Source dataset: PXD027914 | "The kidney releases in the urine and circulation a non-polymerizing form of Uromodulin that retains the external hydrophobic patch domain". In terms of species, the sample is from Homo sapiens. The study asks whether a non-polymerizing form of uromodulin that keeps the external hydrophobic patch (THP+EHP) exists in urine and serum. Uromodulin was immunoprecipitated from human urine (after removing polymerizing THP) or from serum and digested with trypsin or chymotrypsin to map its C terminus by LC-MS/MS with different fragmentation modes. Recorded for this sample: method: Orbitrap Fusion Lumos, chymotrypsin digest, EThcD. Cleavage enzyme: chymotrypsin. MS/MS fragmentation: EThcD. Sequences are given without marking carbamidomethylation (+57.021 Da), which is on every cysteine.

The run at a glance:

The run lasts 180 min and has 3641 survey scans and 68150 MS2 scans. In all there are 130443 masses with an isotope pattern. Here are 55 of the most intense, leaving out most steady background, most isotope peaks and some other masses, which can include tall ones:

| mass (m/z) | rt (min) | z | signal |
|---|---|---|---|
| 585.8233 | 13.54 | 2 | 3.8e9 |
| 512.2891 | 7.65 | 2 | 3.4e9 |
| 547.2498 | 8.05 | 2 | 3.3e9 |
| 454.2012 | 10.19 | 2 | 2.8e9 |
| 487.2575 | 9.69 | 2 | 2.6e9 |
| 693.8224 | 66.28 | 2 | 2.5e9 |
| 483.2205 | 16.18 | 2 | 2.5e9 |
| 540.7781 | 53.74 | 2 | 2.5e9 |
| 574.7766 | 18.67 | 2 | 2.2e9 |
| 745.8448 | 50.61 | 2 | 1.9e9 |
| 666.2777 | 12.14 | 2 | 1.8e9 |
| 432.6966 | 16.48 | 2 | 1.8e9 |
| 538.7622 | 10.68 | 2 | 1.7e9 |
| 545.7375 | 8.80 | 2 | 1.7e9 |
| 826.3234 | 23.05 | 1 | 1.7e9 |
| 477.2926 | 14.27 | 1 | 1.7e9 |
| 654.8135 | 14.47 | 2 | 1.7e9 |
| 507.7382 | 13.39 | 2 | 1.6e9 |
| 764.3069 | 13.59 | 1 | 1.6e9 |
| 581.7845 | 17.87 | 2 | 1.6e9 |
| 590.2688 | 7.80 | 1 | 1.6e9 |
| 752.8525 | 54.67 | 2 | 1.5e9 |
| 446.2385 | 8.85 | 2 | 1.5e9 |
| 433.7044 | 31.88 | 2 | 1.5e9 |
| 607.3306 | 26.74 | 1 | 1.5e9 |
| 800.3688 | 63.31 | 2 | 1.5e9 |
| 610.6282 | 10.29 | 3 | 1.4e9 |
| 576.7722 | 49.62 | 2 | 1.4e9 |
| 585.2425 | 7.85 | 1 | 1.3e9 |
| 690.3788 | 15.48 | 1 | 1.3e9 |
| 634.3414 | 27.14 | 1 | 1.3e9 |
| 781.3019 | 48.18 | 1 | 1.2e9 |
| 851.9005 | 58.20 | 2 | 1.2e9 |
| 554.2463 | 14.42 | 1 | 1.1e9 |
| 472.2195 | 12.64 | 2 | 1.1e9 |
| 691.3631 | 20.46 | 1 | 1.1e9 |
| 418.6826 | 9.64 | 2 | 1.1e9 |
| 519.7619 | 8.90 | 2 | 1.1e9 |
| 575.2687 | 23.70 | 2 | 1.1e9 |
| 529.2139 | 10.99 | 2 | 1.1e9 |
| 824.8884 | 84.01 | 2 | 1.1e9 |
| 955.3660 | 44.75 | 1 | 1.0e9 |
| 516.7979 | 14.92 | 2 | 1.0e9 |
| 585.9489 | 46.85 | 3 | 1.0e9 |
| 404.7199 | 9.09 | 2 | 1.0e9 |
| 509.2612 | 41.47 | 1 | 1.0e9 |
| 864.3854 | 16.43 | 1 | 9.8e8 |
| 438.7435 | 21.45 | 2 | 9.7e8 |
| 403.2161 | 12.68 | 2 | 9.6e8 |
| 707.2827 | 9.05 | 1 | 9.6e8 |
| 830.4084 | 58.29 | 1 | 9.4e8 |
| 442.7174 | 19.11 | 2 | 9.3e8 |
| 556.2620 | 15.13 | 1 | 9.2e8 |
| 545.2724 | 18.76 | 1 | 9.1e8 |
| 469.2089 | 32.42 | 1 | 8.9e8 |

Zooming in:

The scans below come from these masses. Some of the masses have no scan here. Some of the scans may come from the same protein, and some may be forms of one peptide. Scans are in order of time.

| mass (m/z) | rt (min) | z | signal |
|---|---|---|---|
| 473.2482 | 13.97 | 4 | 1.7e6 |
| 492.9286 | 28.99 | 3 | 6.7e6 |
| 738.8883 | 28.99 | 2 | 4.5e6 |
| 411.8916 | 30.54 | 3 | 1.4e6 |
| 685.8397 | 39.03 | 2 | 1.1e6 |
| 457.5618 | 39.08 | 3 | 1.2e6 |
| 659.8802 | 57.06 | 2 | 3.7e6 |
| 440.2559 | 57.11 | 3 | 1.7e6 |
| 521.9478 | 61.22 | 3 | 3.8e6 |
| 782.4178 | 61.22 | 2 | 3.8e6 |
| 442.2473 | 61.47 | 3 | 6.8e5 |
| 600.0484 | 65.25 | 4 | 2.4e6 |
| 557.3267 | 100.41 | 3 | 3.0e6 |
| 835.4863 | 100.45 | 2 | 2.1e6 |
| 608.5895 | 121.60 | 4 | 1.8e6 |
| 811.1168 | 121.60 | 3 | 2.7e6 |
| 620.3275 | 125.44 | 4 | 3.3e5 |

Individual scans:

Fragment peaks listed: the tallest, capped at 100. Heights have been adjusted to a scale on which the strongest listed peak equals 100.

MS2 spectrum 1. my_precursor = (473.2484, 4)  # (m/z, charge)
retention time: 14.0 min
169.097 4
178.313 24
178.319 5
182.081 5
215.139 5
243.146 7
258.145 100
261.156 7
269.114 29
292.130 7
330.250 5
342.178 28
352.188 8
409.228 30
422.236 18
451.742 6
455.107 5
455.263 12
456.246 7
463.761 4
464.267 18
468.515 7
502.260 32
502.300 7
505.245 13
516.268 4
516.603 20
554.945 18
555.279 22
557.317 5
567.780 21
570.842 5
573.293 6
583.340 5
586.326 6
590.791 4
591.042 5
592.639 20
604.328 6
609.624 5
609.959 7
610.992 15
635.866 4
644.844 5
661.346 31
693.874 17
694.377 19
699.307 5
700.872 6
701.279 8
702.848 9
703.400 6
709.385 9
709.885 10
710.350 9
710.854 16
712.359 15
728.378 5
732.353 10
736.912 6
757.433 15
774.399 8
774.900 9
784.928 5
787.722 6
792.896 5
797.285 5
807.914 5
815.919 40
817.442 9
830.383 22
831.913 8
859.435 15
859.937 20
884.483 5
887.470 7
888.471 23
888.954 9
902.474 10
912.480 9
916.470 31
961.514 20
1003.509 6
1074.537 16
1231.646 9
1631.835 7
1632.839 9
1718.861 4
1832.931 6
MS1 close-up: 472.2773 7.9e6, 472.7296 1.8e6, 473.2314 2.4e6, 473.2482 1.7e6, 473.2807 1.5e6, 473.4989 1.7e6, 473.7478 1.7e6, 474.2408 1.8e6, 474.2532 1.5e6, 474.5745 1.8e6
Ions assigned: {"961.514": "y8", "757.433": "z6", "888.471": "z7", "1074.537": "z9", "693.874": "z11 2+", "815.919": "z13 2+", "859.435": "z14 2+", "573.293": "z14 3+", "261.156": "c3", "505.245": "c5", "661.346": "c6", "817.442": "c7", "409.228": "c7 2+", "1003.509": "c9", "502.260": "c9 2+", "567.780": "c10 2+", "710.350": "c12 2+", "774.399": "c13 2+", "516.603": "c13 3+", "831.913": "c14 2+", "554.945": "c14 3+", "592.639": "c15 3+", "887.470": "y7-NH3", "1231.646": "z10+H", "1631.835": "z13+H", "1718.861": "z14+H", "555.279": "c14 3+ M+1", "694.377": "z11 2+ M+1", "774.900": "c13 2+ M+1", "859.937": "z14 2+ M+1", "1632.839": "z13+H M+1"}
Peptide: VGSM(ox)PRREGMERKDLL (prob. 99%)

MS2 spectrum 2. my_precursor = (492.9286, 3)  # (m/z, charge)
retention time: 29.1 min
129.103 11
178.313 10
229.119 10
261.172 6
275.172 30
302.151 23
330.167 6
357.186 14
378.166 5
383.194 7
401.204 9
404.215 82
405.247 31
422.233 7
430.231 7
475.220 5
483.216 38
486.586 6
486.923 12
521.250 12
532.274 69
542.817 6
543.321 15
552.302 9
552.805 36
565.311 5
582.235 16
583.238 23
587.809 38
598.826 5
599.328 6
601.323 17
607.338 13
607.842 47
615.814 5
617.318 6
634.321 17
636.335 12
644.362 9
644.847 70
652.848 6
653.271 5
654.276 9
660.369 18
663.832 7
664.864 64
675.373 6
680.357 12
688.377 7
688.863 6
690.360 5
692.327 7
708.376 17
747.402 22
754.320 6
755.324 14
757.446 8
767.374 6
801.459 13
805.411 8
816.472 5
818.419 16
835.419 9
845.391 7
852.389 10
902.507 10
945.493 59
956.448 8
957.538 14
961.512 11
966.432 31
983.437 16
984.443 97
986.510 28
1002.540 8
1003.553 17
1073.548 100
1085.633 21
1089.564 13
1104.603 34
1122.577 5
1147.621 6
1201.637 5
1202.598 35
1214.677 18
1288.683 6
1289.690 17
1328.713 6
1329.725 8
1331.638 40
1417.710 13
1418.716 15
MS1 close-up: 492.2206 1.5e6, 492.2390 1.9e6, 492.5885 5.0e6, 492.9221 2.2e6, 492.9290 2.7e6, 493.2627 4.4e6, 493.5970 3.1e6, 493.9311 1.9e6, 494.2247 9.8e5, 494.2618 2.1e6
Ions assigned: {"634.321": "y5", "747.402": "y6", "1089.564": "y10", "652.848": "y12 2+", "521.250": "z4", "818.419": "z7", "986.510": "z9", "1073.548": "z10", "1201.637": "z11", "601.323": "z11 2+", "680.357": "z13 2+", "422.233": "b9 2+", "599.328": "b12 2+", "405.247": "c4", "660.369": "c7", "957.538": "c10", "1085.633": "c11", "543.321": "c11 2+", "1214.677": "c12", "607.842": "c12 2+", "1328.713": "c13", "664.864": "c13 2+", "486.923": "p-H2O 3+", "1329.725": "c13 M+1"}
Peptide: TASKSAPSIPKENF (prob. 99%)

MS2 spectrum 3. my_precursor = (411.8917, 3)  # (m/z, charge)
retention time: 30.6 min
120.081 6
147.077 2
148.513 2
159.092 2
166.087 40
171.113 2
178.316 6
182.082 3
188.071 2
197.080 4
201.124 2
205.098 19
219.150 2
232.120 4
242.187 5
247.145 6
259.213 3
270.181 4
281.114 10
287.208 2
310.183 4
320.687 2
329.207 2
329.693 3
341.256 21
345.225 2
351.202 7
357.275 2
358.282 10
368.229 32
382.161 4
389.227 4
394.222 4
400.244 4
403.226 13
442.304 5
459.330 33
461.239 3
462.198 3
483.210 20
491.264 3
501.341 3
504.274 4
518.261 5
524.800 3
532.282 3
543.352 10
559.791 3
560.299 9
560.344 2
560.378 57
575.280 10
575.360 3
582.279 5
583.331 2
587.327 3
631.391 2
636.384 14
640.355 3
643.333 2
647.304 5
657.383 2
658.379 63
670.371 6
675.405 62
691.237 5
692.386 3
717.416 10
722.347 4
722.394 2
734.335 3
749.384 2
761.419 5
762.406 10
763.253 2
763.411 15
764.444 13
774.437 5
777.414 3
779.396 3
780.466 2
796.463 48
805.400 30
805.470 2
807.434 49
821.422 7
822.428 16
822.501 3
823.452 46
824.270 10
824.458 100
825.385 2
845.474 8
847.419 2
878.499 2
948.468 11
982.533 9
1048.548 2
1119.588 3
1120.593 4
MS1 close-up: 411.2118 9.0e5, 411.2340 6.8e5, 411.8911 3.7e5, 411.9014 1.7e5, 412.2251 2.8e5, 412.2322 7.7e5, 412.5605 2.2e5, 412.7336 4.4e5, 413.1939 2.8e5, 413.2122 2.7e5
Ions assigned: {"532.282": "y10 2+", "461.239": "z4", "518.261": "z5", "647.304": "z6", "734.335": "z7", "847.419": "z8", "948.468": "z9", "559.791": "z11 2+", "171.113": "b2", "270.181": "b3", "287.208": "c3", "501.341": "c5", "717.416": "c7", "774.437": "c8", "845.474": "c9", "982.533": "c10", "1119.588": "c11", "560.299": "c11 2+", "1048.548": "z10+H", "242.187": "a3"}
Peptide: VAVTISEGAHHL (prob. 90%)

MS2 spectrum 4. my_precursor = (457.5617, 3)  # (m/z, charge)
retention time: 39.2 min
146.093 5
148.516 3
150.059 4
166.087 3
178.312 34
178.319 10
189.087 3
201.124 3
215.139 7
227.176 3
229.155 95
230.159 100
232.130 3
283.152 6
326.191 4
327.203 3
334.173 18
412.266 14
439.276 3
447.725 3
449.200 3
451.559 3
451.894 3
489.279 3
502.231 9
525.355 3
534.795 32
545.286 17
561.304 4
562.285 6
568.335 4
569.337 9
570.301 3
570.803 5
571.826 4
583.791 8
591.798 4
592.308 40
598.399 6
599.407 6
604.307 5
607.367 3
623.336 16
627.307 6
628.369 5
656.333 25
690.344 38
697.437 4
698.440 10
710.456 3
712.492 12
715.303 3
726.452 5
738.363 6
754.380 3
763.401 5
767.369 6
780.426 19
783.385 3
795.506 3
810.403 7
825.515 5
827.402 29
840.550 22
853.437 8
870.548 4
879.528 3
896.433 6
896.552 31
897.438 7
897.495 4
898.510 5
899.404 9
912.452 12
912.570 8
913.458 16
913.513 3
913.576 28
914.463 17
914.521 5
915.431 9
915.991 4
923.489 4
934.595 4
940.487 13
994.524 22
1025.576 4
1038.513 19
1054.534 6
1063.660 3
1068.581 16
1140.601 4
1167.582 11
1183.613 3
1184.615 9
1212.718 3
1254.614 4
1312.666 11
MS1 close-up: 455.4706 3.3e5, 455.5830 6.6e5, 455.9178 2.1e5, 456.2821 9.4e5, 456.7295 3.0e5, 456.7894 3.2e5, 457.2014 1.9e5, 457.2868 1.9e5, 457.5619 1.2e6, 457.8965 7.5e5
Ions assigned: {"561.304": "y4", "1054.534": "y8", "591.798": "y9 2+", "545.286": "z4", "810.403": "z6", "923.489": "z7", "1038.513": "z8", "627.307": "z10 2+", "189.087": "b2", "583.791": "b10 2+", "334.173": "c3", "449.200": "c4", "562.285": "c5", "690.344": "c6", "827.402": "c7", "940.487": "c8", "1068.581": "c9", "534.795": "c9 2+", "1183.613": "c10", "592.308": "c10 2+", "1167.582": "z9+H", "1254.614": "z10+H", "451.559": "p-H2O 3+", "451.894": "p-H2O 3+ M+1"}
Peptide: TSQDIQHLKDW (prob. 99%)

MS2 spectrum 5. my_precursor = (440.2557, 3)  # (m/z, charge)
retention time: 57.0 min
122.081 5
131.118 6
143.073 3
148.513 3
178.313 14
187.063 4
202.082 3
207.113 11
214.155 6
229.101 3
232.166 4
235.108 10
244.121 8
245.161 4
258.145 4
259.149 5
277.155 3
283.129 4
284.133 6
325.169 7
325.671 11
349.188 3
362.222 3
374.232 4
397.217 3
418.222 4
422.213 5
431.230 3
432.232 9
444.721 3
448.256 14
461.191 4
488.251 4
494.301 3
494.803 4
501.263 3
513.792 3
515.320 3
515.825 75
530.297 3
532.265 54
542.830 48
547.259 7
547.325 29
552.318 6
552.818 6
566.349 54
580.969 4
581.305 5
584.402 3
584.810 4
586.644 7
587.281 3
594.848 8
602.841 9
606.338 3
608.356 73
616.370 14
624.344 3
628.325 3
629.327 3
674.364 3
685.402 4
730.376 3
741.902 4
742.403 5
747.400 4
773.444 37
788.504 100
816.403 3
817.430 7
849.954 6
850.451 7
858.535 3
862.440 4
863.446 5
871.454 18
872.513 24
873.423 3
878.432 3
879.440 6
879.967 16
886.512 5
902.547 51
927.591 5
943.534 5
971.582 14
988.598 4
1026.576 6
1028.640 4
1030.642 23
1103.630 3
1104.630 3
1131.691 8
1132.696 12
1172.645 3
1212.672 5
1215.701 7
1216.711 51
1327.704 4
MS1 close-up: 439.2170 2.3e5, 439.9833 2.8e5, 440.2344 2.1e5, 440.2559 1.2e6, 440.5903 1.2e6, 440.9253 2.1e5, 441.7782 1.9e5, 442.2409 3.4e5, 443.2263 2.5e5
Ions assigned: {"494.301": "y8 2+", "542.830": "y9 2+", "362.222": "y9 3+", "616.370": "y10 2+", "418.222": "z3", "532.265": "z4", "773.444": "z6", "872.513": "z7", "971.582": "z8", "1215.701": "z10", "608.356": "z10 2+", "235.108": "b2", "431.230": "b4", "530.297": "b5", "349.188": "c3", "448.256": "c4", "547.325": "c5", "788.504": "c7", "902.547": "c8", "1030.642": "c9", "515.825": "c9 2+", "1131.691": "c10", "566.349": "c10 2+", "1216.711": "z10+H", "207.113": "a2"}
Peptide: SFPVVIKNKTW (prob. 99%)

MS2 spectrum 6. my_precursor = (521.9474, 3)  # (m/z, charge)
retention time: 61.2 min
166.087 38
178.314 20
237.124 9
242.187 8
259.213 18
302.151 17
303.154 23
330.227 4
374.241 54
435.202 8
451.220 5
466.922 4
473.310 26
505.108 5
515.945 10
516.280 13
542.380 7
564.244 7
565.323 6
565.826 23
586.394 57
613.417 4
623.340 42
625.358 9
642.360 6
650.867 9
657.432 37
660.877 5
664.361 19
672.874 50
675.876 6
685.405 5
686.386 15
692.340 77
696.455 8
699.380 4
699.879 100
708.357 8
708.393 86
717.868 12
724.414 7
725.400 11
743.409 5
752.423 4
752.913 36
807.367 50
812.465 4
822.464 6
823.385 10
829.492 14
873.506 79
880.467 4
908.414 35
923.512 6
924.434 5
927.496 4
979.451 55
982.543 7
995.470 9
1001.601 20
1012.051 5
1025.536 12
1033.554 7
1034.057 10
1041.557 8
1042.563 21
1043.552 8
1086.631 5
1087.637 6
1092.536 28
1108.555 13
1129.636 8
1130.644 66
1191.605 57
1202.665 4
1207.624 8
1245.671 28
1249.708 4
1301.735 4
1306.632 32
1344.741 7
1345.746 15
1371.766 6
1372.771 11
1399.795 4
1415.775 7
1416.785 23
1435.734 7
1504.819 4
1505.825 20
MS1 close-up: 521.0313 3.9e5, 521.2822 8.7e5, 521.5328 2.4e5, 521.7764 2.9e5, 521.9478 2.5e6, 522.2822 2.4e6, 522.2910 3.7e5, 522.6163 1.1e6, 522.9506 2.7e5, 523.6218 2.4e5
Ions assigned: {"166.087": "y1", "237.124": "y2", "451.220": "y4", "708.357": "y6", "823.385": "y7", "924.434": "y8", "995.470": "y9", "1108.555": "y10", "1207.624": "y11", "435.202": "z4", "564.244": "z5", "692.340": "z6", "807.367": "z7", "908.414": "z8", "979.451": "z9", "1092.536": "z10", "1191.605": "z11", "1306.632": "z12", "717.868": "z13 2+", "242.187": "b2", "664.361": "b12 2+", "699.879": "b13 2+", "259.213": "c2", "374.241": "c3", "473.310": "c4", "586.394": "c5", "657.432": "c6", "873.506": "c8", "1001.601": "c9", "1130.644": "c10", "565.826": "c10 2+", "1245.671": "c11", "623.340": "c11 2+", "1344.741": "c12", "672.874": "c12 2+", "1415.775": "c13", "708.393": "c13 2+", "1435.734": "z13+H", "1129.636": "c10-H", "515.945": "p-H2O 3+", "516.280": "p-H2O 3+ M+1"}
Peptide: LKDVIATDKEDVAF (prob. 99%)

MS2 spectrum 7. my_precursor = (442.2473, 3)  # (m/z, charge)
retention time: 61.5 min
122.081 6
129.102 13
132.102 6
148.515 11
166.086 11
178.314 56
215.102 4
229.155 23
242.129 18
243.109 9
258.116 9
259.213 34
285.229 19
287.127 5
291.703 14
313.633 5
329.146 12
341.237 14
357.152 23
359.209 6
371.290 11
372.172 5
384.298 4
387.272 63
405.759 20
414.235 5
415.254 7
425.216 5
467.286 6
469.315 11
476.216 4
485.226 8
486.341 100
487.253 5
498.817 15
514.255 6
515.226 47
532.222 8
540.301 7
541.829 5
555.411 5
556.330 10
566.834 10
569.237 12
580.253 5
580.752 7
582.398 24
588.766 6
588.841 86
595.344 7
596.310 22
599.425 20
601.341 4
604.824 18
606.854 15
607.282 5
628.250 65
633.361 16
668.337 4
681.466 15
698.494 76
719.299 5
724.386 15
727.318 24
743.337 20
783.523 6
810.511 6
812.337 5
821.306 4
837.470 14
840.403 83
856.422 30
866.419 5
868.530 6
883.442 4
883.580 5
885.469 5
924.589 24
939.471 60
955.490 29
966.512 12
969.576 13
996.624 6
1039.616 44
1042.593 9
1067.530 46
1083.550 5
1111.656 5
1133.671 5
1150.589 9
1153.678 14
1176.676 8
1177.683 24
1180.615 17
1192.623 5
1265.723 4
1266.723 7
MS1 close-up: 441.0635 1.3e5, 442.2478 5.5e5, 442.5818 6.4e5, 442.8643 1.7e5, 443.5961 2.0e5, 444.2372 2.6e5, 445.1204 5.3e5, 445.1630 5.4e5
Ions assigned: {"166.086": "y1", "515.226": "y4", "258.116": "y4 2+", "743.337": "y6", "372.172": "y6 2+", "856.422": "y7", "955.490": "y8", "1083.550": "y9", "287.127": "z2", "628.250": "z5", "727.318": "z6", "840.403": "z7", "939.471": "z8", "1067.530": "z9", "1180.615": "z10", "469.315": "b4", "582.398": "b5", "291.703": "b5 2+", "681.466": "b6", "341.237": "b6 2+", "810.511": "b7", "405.759": "b7 2+", "259.213": "c2", "387.272": "c3", "486.341": "c4", "599.425": "c5", "698.494": "c6", "924.589": "c8", "1039.616": "c9", "1176.676": "c10", "588.841": "c10 2+", "313.633": "y5-H2O 2+"}
Peptide: KIQVLVEPDHF (prob. 99%)

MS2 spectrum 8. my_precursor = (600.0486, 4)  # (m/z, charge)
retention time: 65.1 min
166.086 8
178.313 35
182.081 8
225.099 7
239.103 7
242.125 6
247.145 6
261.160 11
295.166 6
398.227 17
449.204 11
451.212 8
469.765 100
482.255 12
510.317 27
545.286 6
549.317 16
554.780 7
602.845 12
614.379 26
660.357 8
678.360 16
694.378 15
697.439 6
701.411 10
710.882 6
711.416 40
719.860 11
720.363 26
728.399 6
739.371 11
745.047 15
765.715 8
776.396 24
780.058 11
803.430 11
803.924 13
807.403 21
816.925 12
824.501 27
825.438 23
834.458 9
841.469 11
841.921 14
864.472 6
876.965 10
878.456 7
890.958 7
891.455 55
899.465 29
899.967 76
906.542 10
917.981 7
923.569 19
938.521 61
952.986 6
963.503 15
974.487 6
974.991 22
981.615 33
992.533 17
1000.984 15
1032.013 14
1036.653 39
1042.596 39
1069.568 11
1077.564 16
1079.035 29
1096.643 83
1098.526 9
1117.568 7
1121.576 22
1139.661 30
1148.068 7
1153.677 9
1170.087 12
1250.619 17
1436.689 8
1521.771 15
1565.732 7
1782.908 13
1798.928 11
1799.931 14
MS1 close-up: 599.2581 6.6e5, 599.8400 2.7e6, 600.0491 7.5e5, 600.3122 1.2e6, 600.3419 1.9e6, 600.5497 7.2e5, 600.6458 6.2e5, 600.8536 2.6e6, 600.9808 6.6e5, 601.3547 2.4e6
Ions assigned: {"182.081": "y1", "239.103": "y2", "1000.984": "z19 2+", "1079.035": "z20 2+", "225.099": "b2", "720.363": "b20 3+", "739.371": "b21 3+", "242.125": "c2", "398.227": "c3", "834.458": "c7", "963.503": "c8", "482.255": "c8 2+", "602.845": "c10 2+", "660.357": "c11 2+", "710.882": "c12 2+", "974.991": "c18 2+", "1032.013": "c19 2+", "745.047": "c21 3+", "449.204": "y4-NH3", "1436.689": "z14+H", "1565.732": "z15+H", "899.967": "b17-H2O 2+"}
Peptide: SHREPPLELKDTDAAVGDNIGY (prob. 99%)

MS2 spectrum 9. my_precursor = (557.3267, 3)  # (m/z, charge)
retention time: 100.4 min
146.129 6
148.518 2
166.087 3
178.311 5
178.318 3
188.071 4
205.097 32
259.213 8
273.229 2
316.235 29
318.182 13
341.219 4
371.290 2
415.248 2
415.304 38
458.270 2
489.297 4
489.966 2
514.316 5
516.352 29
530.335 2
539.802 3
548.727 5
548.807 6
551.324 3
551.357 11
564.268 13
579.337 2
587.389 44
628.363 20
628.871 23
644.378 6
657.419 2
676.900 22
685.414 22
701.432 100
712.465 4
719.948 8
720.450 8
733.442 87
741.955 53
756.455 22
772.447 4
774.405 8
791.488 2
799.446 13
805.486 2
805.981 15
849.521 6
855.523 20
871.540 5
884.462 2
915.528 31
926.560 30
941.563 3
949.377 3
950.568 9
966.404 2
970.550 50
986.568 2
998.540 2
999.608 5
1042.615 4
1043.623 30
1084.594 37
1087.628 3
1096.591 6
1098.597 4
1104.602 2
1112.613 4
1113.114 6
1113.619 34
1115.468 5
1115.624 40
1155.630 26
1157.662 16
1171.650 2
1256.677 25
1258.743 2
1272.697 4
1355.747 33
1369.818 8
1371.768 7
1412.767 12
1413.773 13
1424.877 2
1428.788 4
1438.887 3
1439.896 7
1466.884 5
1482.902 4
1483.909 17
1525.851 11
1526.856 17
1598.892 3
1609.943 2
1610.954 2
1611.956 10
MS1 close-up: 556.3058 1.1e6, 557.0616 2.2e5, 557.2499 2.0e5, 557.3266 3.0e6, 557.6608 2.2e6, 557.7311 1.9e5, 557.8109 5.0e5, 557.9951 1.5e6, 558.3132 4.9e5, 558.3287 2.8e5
Ions assigned: {"205.097": "y1", "318.182": "y2", "530.335": "y4", "644.378": "y5", "871.540": "y7", "986.568": "y8", "1171.650": "y10", "1272.697": "y11", "1371.768": "y12", "1428.788": "y13", "415.248": "z3", "514.316": "z4", "628.363": "z5", "756.455": "z6", "855.523": "z7", "970.550": "z8", "1084.594": "z9", "1155.630": "z10", "1256.677": "z11", "1355.747": "z12", "1412.767": "z13", "1525.851": "z14", "676.900": "b13 2+", "733.442": "b14 2+", "146.129": "c1", "259.213": "c2", "316.235": "c3", "415.304": "c4", "516.352": "c5", "587.389": "c6", "701.432": "c7", "915.528": "c9", "458.270": "c9 2+", "1043.623": "c10", "1157.662": "c11", "579.337": "c11 2+", "628.871": "c12 2+", "1369.818": "c13", "685.414": "c13 2+", "1482.902": "c14", "741.955": "c14 2+", "1413.773": "z13+H", "1526.856": "z14+H", "1042.615": "c10-H", "551.324": "p-H2O 3+"}
Peptide: KLGVTANDVKNVIIW (prob. 99%)

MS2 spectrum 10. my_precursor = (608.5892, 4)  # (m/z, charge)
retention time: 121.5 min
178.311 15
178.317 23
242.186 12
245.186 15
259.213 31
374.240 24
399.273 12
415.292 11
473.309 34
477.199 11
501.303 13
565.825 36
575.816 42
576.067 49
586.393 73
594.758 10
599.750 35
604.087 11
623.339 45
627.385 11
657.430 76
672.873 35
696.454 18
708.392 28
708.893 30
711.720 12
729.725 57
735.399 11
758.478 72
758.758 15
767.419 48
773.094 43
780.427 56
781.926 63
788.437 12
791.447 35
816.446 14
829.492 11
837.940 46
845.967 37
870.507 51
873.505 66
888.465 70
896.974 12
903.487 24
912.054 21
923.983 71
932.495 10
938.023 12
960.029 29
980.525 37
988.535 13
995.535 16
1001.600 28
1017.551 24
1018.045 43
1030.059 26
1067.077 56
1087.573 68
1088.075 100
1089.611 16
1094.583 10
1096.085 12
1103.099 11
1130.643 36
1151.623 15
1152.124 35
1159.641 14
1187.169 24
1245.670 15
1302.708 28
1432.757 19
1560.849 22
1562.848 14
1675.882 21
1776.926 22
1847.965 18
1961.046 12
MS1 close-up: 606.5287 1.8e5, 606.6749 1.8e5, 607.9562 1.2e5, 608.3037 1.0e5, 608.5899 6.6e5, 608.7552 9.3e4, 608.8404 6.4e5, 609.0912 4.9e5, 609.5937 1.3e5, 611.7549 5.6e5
Against scan 6, the neutral mass is about 867.51 Da heavier. Shared peaks include that scan's c8, c9, c10, c10 2+, c11, c11 2+, c12 2+ and c13 2+. Moved by the same mass, divided by the ion's charge: scan 6's z4 to 1302.708 (z12 here), z13 2+ to 1151.623 (z21 2+ here).
Ions assigned: {"245.186": "y2", "415.292": "y4", "788.437": "y14 2+", "988.535": "y18 2+", "399.273": "z4", "627.385": "z6", "870.507": "z8", "1302.708": "z12", "780.427": "z14 2+", "837.940": "z15 2+", "888.465": "z16 2+", "923.983": "z17 2+", "980.525": "z18 2+", "1030.059": "z19 2+", "1087.573": "z20 2+", "1151.623": "z21 2+", "242.186": "b2", "729.725": "b20 3+", "767.419": "b21 3+", "259.213": "c2", "374.240": "c3", "473.309": "c4", "586.393": "c5", "657.430": "c6", "758.478": "c7", "873.505": "c8", "1001.600": "c9", "501.303": "c9 2+", "1130.643": "c10", "565.825": "c10 2+", "1245.670": "c11", "623.339": "c11 2+", "672.873": "c12 2+", "708.392": "c13 2+", "1562.848": "c14", "781.926": "c14 2+", "845.967": "c15 2+", "903.487": "c16 2+", "960.029": "c17 2+", "1017.551": "c18 2+", "1067.077": "c19 2+", "711.720": "c19 3+", "735.399": "c20 3+", "773.094": "c21 3+", "1432.757": "z13+H", "1560.849": "z14+H", "1675.882": "z15+H", "1776.926": "z16+H", "1847.965": "z17+H", "1961.046": "z18+H", "604.087": "p-H2O 4+", "708.893": "c13 2+ M+1", "1018.045": "c18 2+ M+1", "1088.075": "z20 2+ M+1", "1152.124": "z21 2+ M+1"}
Peptide: LKDVIATDKEDVAFKDLDVAIL (prob. 99%)

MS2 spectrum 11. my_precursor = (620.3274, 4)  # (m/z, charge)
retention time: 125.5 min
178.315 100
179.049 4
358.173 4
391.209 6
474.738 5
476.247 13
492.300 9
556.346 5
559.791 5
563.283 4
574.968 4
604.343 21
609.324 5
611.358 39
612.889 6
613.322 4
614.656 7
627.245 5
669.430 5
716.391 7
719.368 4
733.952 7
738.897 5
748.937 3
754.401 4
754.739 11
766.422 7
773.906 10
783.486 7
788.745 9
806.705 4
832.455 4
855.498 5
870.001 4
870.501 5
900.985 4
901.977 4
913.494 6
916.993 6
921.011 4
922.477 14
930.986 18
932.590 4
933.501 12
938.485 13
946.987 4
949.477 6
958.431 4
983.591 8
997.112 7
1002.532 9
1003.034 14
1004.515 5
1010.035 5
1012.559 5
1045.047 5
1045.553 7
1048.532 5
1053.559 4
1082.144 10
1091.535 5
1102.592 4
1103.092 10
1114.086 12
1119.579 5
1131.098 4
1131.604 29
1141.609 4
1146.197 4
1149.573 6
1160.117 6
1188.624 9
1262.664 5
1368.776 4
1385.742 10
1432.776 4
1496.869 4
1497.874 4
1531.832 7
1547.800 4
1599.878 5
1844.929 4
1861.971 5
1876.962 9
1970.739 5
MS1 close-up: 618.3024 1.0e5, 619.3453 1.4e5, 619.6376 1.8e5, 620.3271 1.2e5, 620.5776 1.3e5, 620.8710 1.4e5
Ions assigned: {"474.738": "z9 2+", "559.791": "z11 2+", "609.324": "z12 2+", "716.391": "z14 2+", "773.906": "z15 2+", "938.485": "z18 2+", "1002.532": "z19 2+", "1102.592": "z21 2+", "1131.098": "z22 2+", "754.401": "z22 3+", "358.173": "b5", "476.247": "c6", "604.343": "c7", "719.368": "c8", "832.455": "c9", "933.501": "c10", "1048.532": "c11", "1149.573": "c12", "1262.664": "c13", "1432.776": "c15", "1531.832": "c16", "766.422": "c16 2+", "1010.035": "c21 2+", "1045.553": "c22 2+", "1114.086": "c23 2+", "788.745": "c24 3+", "391.209": "z3+H", "949.477": "z9+H", "1119.579": "z11+H", "1547.800": "z15+H", "1876.962": "z18+H", "754.739": "z22 3+ M+1", "1003.034": "z19 2+ M+1"}
Peptide: SGGGVTKDITDTLVAVTISEGAHHL (prob. 99%)

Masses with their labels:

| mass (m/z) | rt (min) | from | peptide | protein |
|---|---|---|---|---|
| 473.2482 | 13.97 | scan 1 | VGSM(ox)PRREGMERKDLL | MDH1 |
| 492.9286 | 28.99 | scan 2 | TASKSAPSIPKENF | MDH1 |
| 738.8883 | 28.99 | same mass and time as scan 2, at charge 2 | TASKSAPSIPKENF | MDH1 |
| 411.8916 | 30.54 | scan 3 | VAVTISEGAHHL | PRCP |
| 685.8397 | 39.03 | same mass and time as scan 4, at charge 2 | TSQDIQHLKDW | PRCP |
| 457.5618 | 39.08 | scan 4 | TSQDIQHLKDW | PRCP |
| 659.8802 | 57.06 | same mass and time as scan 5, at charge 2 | SFPVVIKNKTW | MDH1 |
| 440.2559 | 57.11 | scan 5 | SFPVVIKNKTW | MDH1 |
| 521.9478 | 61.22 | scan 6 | LKDVIATDKEDVAF | MDH1 |
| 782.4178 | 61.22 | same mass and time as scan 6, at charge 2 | LKDVIATDKEDVAF | MDH1 |
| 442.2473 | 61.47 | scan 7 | KIQVLVEPDHF | LGALS3 |
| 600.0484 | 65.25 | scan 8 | SHREPPLELKDTDAAVGDNIGY | ARPC2 |
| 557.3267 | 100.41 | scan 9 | KLGVTANDVKNVIIW | MDH1 |
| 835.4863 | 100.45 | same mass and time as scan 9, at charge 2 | KLGVTANDVKNVIIW | MDH1 |
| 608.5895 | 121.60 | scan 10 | LKDVIATDKEDVAFKDLDVAIL | MDH1 |
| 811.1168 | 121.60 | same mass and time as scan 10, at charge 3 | LKDVIATDKEDVAFKDLDVAIL | MDH1 |
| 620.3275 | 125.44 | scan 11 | SGGGVTKDITDTLVAVTISEGAHHL | PRCP |

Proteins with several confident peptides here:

- Scans 1, 2, 5, 6, 9 and 10: 6 peptides of Malate dehydrogenase, cytoplasmic (MDH1, P40925). These scans cover residues 65-102, 139-152, 170-184 and 287-297 of its 334 residues.
- Scans 3, 4 and 11: 3 peptides of Lysosomal Pro-X carboxypeptidase (PRCP, P42785). These scans cover residues 268-278 and 433-457 of its 496 residues.